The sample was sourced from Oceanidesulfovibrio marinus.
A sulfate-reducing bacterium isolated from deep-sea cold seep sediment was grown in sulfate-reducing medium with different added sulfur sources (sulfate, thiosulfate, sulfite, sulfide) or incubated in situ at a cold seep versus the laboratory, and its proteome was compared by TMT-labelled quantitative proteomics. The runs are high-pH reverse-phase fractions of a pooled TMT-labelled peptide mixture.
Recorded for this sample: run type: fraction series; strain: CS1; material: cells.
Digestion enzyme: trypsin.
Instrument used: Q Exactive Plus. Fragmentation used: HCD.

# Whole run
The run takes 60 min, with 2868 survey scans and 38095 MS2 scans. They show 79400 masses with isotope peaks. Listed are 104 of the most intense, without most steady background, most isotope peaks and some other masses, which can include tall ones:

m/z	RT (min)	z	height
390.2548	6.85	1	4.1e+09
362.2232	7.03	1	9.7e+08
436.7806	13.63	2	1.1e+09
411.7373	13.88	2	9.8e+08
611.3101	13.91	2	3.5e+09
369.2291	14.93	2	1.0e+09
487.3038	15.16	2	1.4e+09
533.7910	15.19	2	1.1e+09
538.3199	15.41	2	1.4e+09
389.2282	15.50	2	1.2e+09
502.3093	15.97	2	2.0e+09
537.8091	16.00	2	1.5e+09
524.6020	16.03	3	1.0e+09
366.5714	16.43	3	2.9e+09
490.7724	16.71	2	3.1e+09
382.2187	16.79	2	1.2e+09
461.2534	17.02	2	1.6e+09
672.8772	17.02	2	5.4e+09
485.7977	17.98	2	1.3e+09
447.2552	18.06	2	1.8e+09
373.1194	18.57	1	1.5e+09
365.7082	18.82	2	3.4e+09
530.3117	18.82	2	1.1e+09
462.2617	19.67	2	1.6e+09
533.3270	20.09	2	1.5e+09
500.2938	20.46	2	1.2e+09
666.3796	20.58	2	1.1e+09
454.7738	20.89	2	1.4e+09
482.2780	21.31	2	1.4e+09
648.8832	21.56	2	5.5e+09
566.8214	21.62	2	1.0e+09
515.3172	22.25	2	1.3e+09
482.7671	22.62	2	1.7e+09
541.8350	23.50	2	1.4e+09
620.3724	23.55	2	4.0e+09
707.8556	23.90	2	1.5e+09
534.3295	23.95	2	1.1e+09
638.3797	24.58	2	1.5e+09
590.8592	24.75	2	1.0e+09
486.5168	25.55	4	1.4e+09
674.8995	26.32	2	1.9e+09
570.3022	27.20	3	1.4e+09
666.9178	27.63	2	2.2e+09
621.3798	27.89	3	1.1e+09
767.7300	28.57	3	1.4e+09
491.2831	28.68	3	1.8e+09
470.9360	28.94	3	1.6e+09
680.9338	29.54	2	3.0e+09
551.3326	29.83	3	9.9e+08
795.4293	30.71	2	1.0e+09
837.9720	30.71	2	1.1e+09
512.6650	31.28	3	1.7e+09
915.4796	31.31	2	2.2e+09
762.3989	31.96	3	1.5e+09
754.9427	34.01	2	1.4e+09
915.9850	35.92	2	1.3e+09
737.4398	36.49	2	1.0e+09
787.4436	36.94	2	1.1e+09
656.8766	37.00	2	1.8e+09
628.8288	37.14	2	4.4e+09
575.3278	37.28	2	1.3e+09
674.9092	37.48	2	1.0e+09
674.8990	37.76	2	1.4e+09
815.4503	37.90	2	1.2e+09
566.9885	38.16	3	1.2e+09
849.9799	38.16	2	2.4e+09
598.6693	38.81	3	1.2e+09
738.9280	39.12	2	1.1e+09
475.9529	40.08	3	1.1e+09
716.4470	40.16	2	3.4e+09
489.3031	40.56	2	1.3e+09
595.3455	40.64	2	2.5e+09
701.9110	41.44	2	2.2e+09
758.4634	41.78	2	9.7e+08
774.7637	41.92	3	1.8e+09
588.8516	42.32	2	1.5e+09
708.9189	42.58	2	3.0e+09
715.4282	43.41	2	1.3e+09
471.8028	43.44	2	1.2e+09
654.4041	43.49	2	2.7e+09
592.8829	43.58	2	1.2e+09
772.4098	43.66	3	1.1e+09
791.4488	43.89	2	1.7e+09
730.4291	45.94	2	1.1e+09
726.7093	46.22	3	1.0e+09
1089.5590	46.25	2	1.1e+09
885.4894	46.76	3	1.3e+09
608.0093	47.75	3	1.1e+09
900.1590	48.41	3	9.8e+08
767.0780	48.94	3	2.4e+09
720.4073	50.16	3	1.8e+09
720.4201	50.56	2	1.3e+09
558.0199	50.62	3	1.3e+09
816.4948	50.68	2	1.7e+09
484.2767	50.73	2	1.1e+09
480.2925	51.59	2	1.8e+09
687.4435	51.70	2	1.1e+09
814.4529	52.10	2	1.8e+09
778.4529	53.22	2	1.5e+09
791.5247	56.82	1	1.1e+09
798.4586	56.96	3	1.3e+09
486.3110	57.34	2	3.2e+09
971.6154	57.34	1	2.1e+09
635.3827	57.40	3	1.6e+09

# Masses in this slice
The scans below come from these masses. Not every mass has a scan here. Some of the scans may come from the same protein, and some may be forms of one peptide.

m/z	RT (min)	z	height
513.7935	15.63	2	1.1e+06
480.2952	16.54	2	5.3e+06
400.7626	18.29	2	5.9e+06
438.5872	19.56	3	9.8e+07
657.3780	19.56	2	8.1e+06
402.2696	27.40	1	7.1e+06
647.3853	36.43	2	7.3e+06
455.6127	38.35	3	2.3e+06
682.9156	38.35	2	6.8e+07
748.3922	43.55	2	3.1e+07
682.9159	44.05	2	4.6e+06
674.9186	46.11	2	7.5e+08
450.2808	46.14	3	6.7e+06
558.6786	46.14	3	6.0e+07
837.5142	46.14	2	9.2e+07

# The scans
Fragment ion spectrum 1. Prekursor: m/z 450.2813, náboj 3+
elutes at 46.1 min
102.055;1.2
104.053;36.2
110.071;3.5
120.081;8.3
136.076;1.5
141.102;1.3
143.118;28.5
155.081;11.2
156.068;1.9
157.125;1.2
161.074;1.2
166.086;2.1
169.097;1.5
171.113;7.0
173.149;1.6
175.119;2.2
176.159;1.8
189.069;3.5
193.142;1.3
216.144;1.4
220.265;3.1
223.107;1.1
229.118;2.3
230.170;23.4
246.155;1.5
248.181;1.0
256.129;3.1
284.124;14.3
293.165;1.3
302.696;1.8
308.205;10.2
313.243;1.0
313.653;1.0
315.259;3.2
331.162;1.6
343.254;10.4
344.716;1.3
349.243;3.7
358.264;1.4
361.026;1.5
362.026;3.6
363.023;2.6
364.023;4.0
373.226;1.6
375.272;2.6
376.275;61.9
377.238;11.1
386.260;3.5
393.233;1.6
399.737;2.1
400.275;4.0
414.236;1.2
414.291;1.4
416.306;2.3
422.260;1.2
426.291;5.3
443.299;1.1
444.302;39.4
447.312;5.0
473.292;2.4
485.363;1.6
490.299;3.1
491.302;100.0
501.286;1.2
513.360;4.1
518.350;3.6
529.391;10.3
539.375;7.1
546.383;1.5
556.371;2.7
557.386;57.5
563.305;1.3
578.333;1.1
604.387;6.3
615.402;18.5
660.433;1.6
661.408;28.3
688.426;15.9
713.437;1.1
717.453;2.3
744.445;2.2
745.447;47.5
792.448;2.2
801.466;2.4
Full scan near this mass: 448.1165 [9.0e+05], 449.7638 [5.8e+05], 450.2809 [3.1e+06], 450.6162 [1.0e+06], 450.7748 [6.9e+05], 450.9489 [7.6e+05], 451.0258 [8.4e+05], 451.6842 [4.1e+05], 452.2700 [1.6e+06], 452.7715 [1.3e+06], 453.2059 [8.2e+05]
Proposed peptide: (tmt)-LTIMGIDK(tmt) [secure, 99%]
Source protein: Large ribosomal subunit protein uL6 (rplF, A0A6P1ZCN2)
Interpreted peaks: 104.053 -> imm. M | 143.118 -> internal-GI-CO | 161.074 -> internal-MG-CO | 171.113 -> internal-GI | 189.069 -> internal-MG | 229.118 -> internal-ID | 230.170 -> cleaved tag | 246.155 -> y2 2+ | 302.696 -> y3 2+ | 315.259 -> a1 | 343.254 -> b1 | 358.264 -> y1-H2O | 376.275 -> y1 | 416.306 -> a2 | 426.291 -> b2-H2O | 444.302 -> b2 | 473.292 -> y2-H2O | 491.302 -> y2 | 529.391 -> a3 | 539.375 -> b3-H2O | 557.386 -> b3 | 604.387 -> y3 | 660.433 -> a4 | 661.408 -> y4 | 688.426 -> b4 | 717.453 -> a5 | 745.447 -> b5 | 792.448 -> y5

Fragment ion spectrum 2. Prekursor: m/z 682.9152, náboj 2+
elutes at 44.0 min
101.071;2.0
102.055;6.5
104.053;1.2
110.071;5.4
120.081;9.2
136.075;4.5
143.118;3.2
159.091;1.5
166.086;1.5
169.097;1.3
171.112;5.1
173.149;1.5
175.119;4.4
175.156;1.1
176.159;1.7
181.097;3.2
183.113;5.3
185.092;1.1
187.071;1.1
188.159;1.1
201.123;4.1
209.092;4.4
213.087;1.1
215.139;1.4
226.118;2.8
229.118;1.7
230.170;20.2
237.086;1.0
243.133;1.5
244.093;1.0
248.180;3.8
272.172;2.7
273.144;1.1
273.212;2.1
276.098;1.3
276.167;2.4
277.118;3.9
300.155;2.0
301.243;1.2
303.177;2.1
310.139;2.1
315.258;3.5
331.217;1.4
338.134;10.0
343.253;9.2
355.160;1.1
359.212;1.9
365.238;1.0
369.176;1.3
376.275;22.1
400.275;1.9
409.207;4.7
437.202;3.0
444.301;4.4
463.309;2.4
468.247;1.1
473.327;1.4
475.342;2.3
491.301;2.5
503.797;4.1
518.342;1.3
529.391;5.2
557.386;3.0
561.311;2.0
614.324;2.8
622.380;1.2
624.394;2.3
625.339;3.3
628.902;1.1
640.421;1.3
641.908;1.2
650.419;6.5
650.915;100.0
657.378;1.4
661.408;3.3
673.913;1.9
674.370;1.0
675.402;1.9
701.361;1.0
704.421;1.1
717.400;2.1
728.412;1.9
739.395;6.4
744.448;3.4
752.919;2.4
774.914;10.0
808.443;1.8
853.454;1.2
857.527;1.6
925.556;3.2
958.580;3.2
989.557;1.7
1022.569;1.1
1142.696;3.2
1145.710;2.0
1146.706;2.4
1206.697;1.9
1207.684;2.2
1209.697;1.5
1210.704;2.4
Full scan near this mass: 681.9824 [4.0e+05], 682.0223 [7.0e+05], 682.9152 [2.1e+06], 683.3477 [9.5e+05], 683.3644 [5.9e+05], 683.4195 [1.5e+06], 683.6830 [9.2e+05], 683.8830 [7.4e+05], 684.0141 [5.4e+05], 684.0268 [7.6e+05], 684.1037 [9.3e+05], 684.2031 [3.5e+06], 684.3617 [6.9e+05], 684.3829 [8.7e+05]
Against scan 1, this peptide measures about 15.99 Da heavier. Shared peaks include that scan's b1, b2, b3, y1, y2 and y4. Moved by the same mass: scan 1's b4 to 704.421, y5 to 808.443.
Proposed peptide: (tmt)-LTIM(ox)GIDK(tmt) [secure, 99%]
Source protein: Large ribosomal subunit protein uL6 (rplF, A0A6P1ZCN2)
Interpreted peaks: 104.053 -> imm. M | 230.170 -> cleaved tag | 315.258 -> a1 | 343.253 -> b1 | 376.275 -> y1 | 444.301 -> b2 | 491.301 -> y2 | 529.391 -> a3 | 557.386 -> b3 | 640.421 -> b4-CH4SO | 650.915 -> precursor-CH4SO 2+ | 661.408 -> y4 | 673.913 -> precursor-H2O 2+ | 704.421 -> b4 | 744.448 -> y5-CH4SO | 808.443 -> y5 | 857.527 -> y6-CH4SO | 925.556 -> b7-CH4SO | 958.580 -> y7-CH4SO | 989.557 -> b7 | 1022.569 -> y7

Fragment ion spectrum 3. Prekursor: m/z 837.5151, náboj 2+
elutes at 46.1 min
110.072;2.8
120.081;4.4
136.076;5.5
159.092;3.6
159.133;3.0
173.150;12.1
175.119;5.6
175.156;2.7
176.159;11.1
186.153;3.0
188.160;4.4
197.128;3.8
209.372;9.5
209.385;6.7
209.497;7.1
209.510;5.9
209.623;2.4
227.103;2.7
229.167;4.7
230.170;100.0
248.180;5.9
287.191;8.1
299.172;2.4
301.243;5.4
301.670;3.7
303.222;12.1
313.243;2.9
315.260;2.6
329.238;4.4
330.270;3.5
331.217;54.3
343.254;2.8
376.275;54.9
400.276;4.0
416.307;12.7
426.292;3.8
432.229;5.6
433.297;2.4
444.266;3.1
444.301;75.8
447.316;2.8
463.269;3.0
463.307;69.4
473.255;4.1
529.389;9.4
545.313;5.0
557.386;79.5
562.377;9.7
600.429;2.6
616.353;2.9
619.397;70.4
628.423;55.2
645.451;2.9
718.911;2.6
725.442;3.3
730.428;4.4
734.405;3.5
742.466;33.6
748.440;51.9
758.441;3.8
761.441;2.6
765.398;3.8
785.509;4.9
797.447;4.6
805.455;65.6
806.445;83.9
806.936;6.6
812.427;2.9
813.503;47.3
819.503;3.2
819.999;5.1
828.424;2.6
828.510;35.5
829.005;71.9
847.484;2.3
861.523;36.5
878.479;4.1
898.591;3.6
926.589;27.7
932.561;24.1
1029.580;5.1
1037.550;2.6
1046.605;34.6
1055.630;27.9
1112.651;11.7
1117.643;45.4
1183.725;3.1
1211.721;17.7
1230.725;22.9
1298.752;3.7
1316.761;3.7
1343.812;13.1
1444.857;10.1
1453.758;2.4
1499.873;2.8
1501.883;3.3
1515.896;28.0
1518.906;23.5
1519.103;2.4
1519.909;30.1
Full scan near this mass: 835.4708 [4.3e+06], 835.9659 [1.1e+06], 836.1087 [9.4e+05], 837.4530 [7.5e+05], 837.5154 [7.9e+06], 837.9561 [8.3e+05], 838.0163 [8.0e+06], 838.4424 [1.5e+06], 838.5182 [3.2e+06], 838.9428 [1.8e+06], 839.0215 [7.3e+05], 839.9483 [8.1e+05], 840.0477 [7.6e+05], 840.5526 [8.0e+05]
Proposed peptide: (tmt)-TLLANAIEGVSK(tmt) [secure, 99%]
Source protein: Large ribosomal subunit protein uL6 (rplF, A0A6P1ZCN2)
Interpreted peaks: 230.170 -> cleaved tag | 299.172 -> internal-LAN | 303.222 -> a1 | 331.217 -> b1 | 376.275 -> y1 | 416.307 -> a2 | 426.292 -> b2-H2O | 444.301 -> b2 | 463.307 -> y2 | 529.389 -> a3 | 557.386 -> b3 | 562.377 -> y3 | 600.429 -> a4 | 619.397 -> y4 | 628.423 -> b4 | 725.442 -> b5-NH3 | 730.428 -> y5-H2O | 742.466 -> b5 | 748.440 -> y5 | 785.509 -> a6 | 813.503 -> b6 | 828.510 -> precursor-H2O 2+ | 829.005 -> precursor-NH3 2+ | 861.523 -> y6 | 898.591 -> a7 | 926.589 -> b7 | 932.561 -> y7 | 1029.580 -> y8-NH3 | 1046.605 -> y8 | 1055.630 -> b8 | 1112.651 -> b9 | 1117.643 -> y9 | 1183.725 -> a10 | 1211.721 -> b10 | 1230.725 -> y10 | 1298.752 -> b11 | 1343.812 -> y11

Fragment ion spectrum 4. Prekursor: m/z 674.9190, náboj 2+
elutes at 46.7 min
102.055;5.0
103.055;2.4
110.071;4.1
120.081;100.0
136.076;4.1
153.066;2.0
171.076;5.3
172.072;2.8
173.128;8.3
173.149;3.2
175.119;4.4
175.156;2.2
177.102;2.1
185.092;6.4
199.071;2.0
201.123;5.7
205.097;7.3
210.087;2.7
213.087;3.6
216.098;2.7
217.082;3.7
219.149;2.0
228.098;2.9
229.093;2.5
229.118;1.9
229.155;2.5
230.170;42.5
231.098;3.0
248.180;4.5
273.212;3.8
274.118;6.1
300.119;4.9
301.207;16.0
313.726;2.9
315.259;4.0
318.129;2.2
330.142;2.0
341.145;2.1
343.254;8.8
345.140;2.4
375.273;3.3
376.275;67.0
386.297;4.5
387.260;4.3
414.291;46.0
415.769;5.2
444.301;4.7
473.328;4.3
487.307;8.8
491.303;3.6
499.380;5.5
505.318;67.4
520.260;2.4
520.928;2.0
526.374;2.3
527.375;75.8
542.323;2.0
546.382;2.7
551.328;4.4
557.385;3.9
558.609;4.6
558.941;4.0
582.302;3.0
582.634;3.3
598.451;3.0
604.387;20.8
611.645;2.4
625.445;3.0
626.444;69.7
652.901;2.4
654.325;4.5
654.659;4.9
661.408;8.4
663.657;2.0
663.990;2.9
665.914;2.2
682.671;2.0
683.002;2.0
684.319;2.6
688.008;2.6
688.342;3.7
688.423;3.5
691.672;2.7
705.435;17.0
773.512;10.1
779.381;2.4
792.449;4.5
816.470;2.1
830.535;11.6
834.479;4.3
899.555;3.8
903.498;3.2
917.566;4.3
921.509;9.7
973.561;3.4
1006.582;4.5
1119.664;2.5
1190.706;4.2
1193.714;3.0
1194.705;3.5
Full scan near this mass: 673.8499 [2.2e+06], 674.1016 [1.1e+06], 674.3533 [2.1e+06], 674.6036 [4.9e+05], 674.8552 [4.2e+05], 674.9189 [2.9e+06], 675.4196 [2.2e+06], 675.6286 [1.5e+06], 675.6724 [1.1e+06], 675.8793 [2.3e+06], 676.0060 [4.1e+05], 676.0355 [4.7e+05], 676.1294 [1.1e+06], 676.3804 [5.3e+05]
Same neutral mass as scan 1, in a different charge state. The peaks in common include that scan's b2, b3, b4, y1, y2, y3, y4 and y5.
Proposed peptide: (tmt)-LTIMGIDK(tmt) [secure, 99%]
Source protein: Large ribosomal subunit protein uL6 (rplF, A0A6P1ZCN2)
Interpreted peaks: 230.170 -> cleaved tag | 315.259 -> a1 | 343.254 -> b1 | 376.275 -> y1 | 444.301 -> b2 | 491.303 -> y2 | 557.385 -> b3 | 604.387 -> y3 | 661.408 -> y4 | 665.914 -> precursor-H2O 2+ | 688.423 -> b4 | 792.449 -> y5 | 973.561 -> b7 | 1006.582 -> y7

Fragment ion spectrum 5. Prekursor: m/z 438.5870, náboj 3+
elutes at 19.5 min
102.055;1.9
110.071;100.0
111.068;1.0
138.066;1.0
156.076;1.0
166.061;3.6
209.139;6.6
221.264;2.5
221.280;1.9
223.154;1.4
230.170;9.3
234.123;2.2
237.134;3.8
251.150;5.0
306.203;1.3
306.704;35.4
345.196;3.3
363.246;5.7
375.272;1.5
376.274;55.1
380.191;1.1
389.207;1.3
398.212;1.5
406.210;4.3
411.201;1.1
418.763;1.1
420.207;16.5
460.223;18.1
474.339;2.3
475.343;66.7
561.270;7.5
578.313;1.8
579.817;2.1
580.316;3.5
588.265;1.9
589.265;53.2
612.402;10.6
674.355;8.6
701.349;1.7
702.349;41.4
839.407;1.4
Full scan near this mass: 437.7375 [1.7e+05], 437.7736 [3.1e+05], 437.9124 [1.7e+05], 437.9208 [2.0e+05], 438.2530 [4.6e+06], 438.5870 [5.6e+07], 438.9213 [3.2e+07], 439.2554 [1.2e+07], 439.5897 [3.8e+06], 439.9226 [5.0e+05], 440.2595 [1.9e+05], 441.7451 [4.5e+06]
Proposed peptide: (tmt)-DDEIHVK(tmt) [secure, 99%]
Source protein: Large ribosomal subunit protein uL6 (rplF, A0A6P1ZCN2)
Interpreted peaks: 102.055 -> imm. E | 110.071 -> imm. H | 209.139 -> internal-HV-CO | 223.154 -> internal-IH-CO | 230.170 -> cleaved tag | 237.134 -> internal-HV | 251.150 -> internal-IH | 306.704 -> y3 2+ | 345.196 -> b1 | 363.246 -> y4 2+ | 376.274 -> y1 | 380.191 -> internal-EIH | 411.201 -> b5-H2O 2+ | 418.763 -> y5-H2O 2+ | 420.207 -> b5 2+ | 460.223 -> b2 | 475.343 -> y2 | 561.270 -> a3 | 589.265 -> b3 | 612.402 -> y3 | 674.355 -> a4 | 702.349 -> b4 | 839.407 -> b5

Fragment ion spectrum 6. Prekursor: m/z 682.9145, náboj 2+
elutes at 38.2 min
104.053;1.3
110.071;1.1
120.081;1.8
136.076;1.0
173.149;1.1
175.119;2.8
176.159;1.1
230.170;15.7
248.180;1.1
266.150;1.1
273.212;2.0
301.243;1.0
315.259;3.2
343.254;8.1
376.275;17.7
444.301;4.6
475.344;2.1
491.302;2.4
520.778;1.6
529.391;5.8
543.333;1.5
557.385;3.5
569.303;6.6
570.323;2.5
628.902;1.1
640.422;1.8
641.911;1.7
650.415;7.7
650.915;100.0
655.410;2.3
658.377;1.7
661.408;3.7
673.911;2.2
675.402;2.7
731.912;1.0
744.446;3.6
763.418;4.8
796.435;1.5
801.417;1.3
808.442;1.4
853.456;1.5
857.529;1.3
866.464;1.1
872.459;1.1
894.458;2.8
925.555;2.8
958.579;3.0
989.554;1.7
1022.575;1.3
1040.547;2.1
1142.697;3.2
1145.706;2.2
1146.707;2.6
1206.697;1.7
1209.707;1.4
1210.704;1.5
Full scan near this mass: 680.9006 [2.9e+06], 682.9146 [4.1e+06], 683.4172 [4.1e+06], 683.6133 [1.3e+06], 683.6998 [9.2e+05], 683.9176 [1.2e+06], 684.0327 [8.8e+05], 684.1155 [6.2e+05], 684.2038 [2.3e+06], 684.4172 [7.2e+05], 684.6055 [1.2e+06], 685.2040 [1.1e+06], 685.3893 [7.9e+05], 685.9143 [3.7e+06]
The same precursor as scan 2, but 6 min earlier. Shared peaks include scan 2's b2, b3, b7, y1, y2, y4, y5 and y7.
Proposed peptide: (tmt)-LTIM(ox)GIDK(tmt) [secure, 99%]
Source protein: Large ribosomal subunit protein uL6 (rplF, A0A6P1ZCN2)
Interpreted peaks: 104.053 -> imm. M | 230.170 -> cleaved tag | 315.259 -> a1 | 343.254 -> b1 | 376.275 -> y1 | 444.301 -> b2 | 491.302 -> y2 | 529.391 -> a3 | 557.385 -> b3 | 640.422 -> b4-CH4SO | 650.915 -> precursor-CH4SO 2+ | 661.408 -> y4 | 673.911 -> precursor-H2O 2+ | 744.446 -> y5-CH4SO | 808.442 -> y5 | 857.529 -> y6-CH4SO | 925.555 -> b7-CH4SO | 958.579 -> y7-CH4SO | 989.554 -> b7 | 1022.575 -> y7

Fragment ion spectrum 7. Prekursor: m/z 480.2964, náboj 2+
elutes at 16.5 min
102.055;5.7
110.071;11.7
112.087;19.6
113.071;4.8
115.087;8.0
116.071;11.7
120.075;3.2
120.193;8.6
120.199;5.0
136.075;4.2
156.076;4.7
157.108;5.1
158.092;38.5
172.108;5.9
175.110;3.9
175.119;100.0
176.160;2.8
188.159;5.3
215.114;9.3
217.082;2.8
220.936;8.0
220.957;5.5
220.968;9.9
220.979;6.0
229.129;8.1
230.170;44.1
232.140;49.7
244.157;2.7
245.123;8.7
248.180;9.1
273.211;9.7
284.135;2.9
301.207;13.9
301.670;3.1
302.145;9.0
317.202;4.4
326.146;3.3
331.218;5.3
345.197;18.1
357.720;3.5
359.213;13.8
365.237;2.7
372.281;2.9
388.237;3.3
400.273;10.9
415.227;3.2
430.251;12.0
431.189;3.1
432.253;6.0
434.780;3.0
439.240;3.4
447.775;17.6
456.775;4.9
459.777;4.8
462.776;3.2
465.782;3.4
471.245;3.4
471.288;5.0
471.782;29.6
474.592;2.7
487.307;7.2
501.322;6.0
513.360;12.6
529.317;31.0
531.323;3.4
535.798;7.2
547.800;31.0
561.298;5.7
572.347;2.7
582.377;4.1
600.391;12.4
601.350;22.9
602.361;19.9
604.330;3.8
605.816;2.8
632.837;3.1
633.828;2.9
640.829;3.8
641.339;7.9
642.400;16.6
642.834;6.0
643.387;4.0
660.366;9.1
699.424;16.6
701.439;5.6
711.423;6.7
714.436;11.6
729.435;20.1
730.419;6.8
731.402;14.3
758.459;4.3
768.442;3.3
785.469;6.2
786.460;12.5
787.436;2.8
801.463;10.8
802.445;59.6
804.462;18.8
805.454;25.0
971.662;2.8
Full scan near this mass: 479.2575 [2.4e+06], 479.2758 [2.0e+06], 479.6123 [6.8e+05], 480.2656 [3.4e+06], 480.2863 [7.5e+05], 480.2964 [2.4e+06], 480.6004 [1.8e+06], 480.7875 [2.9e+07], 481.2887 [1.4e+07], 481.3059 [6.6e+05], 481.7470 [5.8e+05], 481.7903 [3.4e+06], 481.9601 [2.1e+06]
Proposed peptide: (tmt)-SAVNLAR [secure, 98%]
Source protein: histidine kinase (E8L03_11940, A0ABX6NG54)
Interpreted peaks: 112.087 -> imm. R-NH3 | 157.108 -> y1-H2O | 158.092 -> y1-NH3 | 175.119 -> y1 | 229.129 -> y2-NH3 | 230.170 -> cleaved tag | 317.202 -> b1 | 388.237 -> b2 | 471.288 -> precursor-H2O 2+ | 471.782 -> precursor-NH3 2+ | 487.307 -> b3 | 572.347 -> y5 | 601.350 -> b4 | 643.387 -> y6 | 714.436 -> b5 | 768.442 -> b6-NH3 | 785.469 -> b6

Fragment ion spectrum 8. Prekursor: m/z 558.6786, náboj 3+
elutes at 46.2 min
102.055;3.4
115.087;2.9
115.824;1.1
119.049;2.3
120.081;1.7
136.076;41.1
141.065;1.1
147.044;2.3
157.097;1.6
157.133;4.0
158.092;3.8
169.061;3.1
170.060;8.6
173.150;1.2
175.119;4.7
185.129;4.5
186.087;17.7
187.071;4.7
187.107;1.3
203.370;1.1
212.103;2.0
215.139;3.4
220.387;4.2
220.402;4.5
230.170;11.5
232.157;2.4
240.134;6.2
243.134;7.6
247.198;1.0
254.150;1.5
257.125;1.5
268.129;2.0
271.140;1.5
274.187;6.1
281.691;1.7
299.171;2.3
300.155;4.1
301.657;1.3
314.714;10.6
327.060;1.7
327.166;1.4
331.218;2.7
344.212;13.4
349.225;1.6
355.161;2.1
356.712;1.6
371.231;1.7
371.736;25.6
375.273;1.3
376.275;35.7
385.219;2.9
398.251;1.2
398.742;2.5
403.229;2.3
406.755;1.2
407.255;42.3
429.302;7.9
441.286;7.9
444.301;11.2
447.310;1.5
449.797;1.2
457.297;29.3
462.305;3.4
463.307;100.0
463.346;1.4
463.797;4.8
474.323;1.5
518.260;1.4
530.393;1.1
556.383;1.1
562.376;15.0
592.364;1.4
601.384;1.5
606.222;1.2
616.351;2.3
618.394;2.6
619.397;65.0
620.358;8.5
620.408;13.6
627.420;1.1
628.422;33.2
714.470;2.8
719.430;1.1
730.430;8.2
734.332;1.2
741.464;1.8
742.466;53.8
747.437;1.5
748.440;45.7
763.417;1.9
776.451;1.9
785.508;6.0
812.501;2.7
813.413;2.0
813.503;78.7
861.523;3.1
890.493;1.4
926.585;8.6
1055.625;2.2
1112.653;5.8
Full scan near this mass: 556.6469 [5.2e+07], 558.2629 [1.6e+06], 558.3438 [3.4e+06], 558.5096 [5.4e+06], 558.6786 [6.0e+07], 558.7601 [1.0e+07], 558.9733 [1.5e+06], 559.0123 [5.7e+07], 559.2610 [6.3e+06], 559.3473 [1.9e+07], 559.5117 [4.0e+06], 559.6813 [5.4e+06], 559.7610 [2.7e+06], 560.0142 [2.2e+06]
Same neutral mass as scan 3, at another charge and at about the same time. Recurring here: scan 3's b8, b9, y1, y2, y3, y4, y5 and y6.
Proposed peptide: (tmt)-TLLANAIEGVSK(tmt) [secure, 99%]
Source protein: Large ribosomal subunit protein uL6 (rplF, A0A6P1ZCN2)
Interpreted peaks: 102.055 -> imm. E | 157.097 -> internal-GV | 157.133 -> internal-LA-CO | 158.092 -> internal-AN-CO | 169.061 -> internal-EG-H2O | 185.129 -> internal-LA | 186.087 -> internal-AN | 187.071 -> internal-EG | 187.107 -> internal-VS | 215.139 -> internal-IE-CO | 230.170 -> cleaved tag | 232.157 -> y2 2+ | 243.134 -> internal-IE | 257.125 -> internal-ANA | 281.691 -> y3 2+ | 299.171 -> internal-LAN | 300.155 -> internal-IEG | 331.218 -> b1 | 376.275 -> y1 | 444.301 -> b2 | 463.307 -> y2 | 562.376 -> y3 | 601.384 -> y4-H2O | 619.397 -> y4 | 628.422 -> b4 | 714.470 -> a5 | 730.430 -> y5-H2O | 742.466 -> b5 | 748.440 -> y5 | 785.508 -> a6 | 813.503 -> b6 | 861.523 -> y6 | 926.585 -> b7 | 1055.625 -> b8 | 1112.653 -> b9

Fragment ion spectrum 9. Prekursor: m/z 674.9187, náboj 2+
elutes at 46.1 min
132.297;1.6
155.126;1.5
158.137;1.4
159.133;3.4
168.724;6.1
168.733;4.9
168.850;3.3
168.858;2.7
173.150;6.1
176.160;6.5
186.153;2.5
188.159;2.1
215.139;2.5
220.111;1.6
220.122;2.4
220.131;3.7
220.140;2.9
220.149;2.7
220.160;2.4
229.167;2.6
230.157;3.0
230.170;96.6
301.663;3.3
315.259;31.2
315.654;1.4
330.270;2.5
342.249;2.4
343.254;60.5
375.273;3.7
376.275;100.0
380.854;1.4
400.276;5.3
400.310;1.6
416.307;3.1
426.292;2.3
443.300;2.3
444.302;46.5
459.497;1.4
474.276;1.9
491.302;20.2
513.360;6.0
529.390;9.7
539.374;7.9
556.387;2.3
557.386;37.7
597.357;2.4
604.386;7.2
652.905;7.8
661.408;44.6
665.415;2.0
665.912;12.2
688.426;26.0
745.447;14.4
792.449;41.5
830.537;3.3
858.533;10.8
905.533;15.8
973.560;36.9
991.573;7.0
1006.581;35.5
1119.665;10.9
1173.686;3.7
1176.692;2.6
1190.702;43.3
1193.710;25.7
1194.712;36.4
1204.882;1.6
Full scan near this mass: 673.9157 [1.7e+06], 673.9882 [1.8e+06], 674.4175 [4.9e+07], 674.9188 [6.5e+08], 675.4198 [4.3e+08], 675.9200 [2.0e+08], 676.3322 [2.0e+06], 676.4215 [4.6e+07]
The same precursor as scan 4. Recurring here: that scan's b4, b7, y1, y2, y3, y4, y5 and y7.
Proposed peptide: (tmt)-LTIMGIDK(tmt) [secure, 99%]
Source protein: Large ribosomal subunit protein uL6 (rplF, A0A6P1ZCN2)
Interpreted peaks: 215.139 -> internal-TI | 230.170 -> cleaved tag | 315.259 -> a1 | 343.254 -> b1 | 376.275 -> y1 | 416.307 -> a2 | 426.292 -> b2-H2O | 444.302 -> b2 | 474.276 -> y2-NH3 | 491.302 -> y2 | 529.390 -> a3 | 539.374 -> b3-H2O | 557.386 -> b3 | 604.386 -> y3 | 661.408 -> y4 | 665.912 -> precursor-H2O 2+ | 688.426 -> b4 | 745.447 -> b5 | 792.449 -> y5 | 830.537 -> a6 | 858.533 -> b6 | 905.533 -> y6 | 973.560 -> b7 | 1006.581 -> y7

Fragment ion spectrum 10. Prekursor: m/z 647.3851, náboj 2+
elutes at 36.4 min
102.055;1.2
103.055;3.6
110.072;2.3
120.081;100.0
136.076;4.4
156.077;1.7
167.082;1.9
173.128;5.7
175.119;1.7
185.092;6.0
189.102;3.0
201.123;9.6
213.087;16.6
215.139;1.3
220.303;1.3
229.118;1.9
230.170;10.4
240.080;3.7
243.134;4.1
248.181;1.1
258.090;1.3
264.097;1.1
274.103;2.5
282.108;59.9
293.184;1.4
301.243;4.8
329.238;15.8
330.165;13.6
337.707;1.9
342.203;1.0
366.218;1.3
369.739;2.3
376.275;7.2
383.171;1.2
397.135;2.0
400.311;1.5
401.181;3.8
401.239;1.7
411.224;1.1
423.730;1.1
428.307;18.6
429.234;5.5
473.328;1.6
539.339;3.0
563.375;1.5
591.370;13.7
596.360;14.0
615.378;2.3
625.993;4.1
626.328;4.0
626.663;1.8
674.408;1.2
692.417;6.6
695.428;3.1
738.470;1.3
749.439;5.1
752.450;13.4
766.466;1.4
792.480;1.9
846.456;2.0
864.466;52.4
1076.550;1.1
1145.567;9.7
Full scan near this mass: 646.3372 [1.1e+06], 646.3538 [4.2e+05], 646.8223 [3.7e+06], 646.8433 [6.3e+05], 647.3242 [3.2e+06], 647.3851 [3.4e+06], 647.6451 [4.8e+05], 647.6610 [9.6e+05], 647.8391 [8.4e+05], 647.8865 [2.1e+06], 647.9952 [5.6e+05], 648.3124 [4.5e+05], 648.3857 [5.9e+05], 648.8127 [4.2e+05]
Proposed peptide: SLEVIGVGYK(tmt) [secure, 99%]
Source protein: Large ribosomal subunit protein uL6 (rplF, A0A6P1ZCN2)
Interpreted peaks: 102.055 -> imm. E | 136.076 -> imm. Y | 173.128 -> a2 | 201.123 -> b2 | 230.170 -> cleaved tag | 330.165 -> b3 | 376.275 -> y1 | 401.239 -> a4 | 411.224 -> b4-H2O | 429.234 -> b4 | 539.339 -> y2 | 596.360 -> y3 | 695.428 -> y4 | 752.450 -> y5

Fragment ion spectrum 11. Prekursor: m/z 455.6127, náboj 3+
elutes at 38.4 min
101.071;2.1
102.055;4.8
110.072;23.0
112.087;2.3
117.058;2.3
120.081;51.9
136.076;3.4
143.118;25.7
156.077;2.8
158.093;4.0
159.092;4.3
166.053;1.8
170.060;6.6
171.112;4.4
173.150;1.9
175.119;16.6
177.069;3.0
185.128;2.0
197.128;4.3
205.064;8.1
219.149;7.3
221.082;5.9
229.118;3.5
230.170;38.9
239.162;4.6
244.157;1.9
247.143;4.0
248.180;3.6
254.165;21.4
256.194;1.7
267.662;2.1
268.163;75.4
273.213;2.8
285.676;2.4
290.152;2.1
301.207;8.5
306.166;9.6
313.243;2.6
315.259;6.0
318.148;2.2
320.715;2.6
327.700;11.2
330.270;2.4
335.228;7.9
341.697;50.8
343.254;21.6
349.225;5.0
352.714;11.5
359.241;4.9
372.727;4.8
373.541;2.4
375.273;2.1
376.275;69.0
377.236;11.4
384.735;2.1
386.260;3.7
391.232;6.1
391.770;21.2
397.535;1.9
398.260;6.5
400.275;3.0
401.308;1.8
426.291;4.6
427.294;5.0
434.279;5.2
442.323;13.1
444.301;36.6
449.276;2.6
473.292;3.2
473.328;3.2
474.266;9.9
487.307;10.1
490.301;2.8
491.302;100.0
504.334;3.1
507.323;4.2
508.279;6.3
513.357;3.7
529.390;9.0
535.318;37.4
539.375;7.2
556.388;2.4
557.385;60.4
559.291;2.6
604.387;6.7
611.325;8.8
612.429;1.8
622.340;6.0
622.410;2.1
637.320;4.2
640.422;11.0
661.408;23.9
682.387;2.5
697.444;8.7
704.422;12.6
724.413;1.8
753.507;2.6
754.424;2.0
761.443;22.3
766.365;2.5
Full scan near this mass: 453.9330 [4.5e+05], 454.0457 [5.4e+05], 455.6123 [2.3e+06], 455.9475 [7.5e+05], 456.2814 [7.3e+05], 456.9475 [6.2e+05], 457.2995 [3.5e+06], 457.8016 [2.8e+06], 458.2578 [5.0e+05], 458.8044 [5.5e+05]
The same neutral mass as scan 2, in a different charge state, but 6 min earlier. The peaks in common include that scan's b1, b2, b3, b4, y1, y2 and y4.
Proposed peptide: (tmt)-LTIM(ox)GIDK(tmt) [secure, 99%]
Source protein: Large ribosomal subunit protein uL6 (rplF, A0A6P1ZCN2)
Interpreted peaks: 230.170 -> cleaved tag | 315.259 -> a1 | 318.148 -> internal-IM(ox)G | 343.254 -> b1 | 376.275 -> y1 | 426.291 -> b2-H2O | 434.279 -> precursor-CH4SO 3+ | 444.301 -> b2 | 473.292 -> y2-H2O | 491.302 -> y2 | 529.390 -> a3 | 539.375 -> b3-H2O | 557.385 -> b3 | 604.387 -> y3 | 640.422 -> b4-CH4SO | 661.408 -> y4 | 697.444 -> b5-CH4SO | 704.422 -> b4 | 761.443 -> b5

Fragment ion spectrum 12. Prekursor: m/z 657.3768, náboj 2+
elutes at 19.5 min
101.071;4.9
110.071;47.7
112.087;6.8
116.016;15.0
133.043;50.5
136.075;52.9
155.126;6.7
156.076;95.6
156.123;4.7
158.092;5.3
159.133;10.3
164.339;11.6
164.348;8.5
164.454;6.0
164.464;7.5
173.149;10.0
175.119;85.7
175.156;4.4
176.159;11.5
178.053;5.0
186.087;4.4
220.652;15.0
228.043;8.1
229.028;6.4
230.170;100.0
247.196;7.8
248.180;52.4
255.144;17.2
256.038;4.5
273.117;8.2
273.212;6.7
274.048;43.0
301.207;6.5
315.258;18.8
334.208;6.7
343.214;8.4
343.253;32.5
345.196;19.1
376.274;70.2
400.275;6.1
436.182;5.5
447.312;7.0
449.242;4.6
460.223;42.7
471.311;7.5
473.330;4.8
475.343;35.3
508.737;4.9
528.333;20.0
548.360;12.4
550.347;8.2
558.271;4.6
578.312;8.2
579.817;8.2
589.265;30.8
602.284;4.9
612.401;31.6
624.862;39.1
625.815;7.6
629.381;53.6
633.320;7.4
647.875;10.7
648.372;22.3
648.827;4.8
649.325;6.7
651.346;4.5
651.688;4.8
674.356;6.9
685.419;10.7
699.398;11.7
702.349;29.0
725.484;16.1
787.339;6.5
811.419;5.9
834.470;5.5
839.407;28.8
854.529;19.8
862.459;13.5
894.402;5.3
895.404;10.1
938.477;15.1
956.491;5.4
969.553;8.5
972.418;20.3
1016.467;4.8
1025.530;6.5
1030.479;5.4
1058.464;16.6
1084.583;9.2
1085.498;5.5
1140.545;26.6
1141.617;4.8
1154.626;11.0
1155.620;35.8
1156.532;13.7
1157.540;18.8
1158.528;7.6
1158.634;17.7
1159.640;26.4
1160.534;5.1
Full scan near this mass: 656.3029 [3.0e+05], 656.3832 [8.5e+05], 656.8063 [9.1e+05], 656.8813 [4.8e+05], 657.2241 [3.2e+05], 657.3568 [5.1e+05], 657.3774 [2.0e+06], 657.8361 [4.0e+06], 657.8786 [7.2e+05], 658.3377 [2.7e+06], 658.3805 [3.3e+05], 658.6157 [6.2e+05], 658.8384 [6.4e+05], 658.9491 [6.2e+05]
Same neutral mass as scan 5, in a different charge state and at about the same time. Shared peaks include that scan's b1, b2, b3, b4, b5, y1, y2 and y3.
Proposed peptide: (tmt)-DDEIHVK(tmt) [secure, 99%]
Source protein: Large ribosomal subunit protein uL6 (rplF, A0A6P1ZCN2)
Interpreted peaks: 110.071 -> imm. H | 230.170 -> cleaved tag | 345.196 -> b1 | 376.274 -> y1 | 460.223 -> b2 | 475.343 -> y2 | 589.265 -> b3 | 612.401 -> y3 | 648.372 -> precursor-H2O 2+ | 674.356 -> a4 | 702.349 -> b4 | 725.484 -> y4 | 839.407 -> b5 | 854.529 -> y5 | 938.477 -> b6 | 969.553 -> y6

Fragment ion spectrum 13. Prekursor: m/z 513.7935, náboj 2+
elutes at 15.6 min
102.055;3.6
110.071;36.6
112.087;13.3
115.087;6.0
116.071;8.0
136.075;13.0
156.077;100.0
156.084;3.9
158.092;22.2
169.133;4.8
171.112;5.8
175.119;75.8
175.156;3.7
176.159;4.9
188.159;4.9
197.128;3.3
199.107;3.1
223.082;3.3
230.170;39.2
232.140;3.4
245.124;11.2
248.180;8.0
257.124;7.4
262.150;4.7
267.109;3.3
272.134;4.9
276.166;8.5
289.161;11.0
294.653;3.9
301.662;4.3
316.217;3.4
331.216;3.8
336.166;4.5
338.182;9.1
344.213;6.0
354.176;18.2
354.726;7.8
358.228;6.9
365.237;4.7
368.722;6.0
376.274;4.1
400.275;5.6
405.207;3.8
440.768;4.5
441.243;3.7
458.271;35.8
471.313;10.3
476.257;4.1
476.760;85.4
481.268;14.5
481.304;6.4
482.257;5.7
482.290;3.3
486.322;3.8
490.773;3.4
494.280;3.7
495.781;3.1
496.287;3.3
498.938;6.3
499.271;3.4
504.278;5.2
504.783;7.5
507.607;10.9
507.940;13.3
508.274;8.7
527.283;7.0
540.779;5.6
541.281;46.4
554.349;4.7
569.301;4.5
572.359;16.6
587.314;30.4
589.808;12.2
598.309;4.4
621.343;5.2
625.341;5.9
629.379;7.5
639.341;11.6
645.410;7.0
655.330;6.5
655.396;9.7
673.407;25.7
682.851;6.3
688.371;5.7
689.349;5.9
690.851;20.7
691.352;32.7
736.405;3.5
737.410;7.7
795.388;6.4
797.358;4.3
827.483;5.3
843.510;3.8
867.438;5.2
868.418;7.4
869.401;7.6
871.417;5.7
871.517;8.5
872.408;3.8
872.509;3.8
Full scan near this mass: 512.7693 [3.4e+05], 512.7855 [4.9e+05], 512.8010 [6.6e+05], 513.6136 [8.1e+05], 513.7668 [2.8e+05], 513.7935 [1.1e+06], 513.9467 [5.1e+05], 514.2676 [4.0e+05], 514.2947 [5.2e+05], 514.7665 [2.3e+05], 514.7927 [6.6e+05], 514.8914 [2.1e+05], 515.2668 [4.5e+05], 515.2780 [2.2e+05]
Proposed peptide: (tmt)-GALTTPTH [secure, 99%]
Source protein: Large ribosomal subunit protein uL6 (rplF, A0A6P1ZCN2)
Interpreted peaks: 110.071 -> imm. H | 156.077 -> y1 | 230.170 -> cleaved tag | 257.124 -> y2 | 336.166 -> y3-H2O | 354.176 -> y3 | 358.228 -> b2 | 471.313 -> b3 | 504.783 -> precursor-H2O 2+ | 554.349 -> b4-H2O | 572.359 -> b4 | 645.410 -> a5 | 655.396 -> b5-H2O | 673.407 -> b5

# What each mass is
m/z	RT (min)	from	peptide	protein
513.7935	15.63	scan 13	(tmt)-GALTTPTH	rplF
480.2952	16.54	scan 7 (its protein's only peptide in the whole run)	(tmt)-SAVNLAR	histidine kinase (A0ABX6NG54) (rests on one peptide)
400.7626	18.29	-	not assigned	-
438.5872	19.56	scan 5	(tmt)-DDEIHVK(tmt)	rplF
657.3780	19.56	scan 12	(tmt)-DDEIHVK(tmt)	rplF
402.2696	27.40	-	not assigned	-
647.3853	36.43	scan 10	SLEVIGVGYK(tmt)	rplF
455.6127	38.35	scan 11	(tmt)-LTIM(ox)GIDK(tmt)	rplF
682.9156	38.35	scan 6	(tmt)-LTIM(ox)GIDK(tmt)	rplF
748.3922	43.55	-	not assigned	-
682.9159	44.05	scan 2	(tmt)-LTIM(ox)GIDK(tmt)	rplF
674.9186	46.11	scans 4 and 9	(tmt)-LTIMGIDK(tmt)	rplF
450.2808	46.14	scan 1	(tmt)-LTIMGIDK(tmt)	rplF
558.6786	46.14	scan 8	(tmt)-TLLANAIEGVSK(tmt)	rplF
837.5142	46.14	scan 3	(tmt)-TLLANAIEGVSK(tmt)	rplF

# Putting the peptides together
- Scans 1, 2, 3, 4, 5, 6, 8, 9, 10, 11, 12 and 13: 5 peptides of Large ribosomal subunit protein uL6 (rplF, A0A6P1ZCN2). These scans cover residues 21-27, 31-38, 70-81, 86-95 and 130-137 of its 178 residues.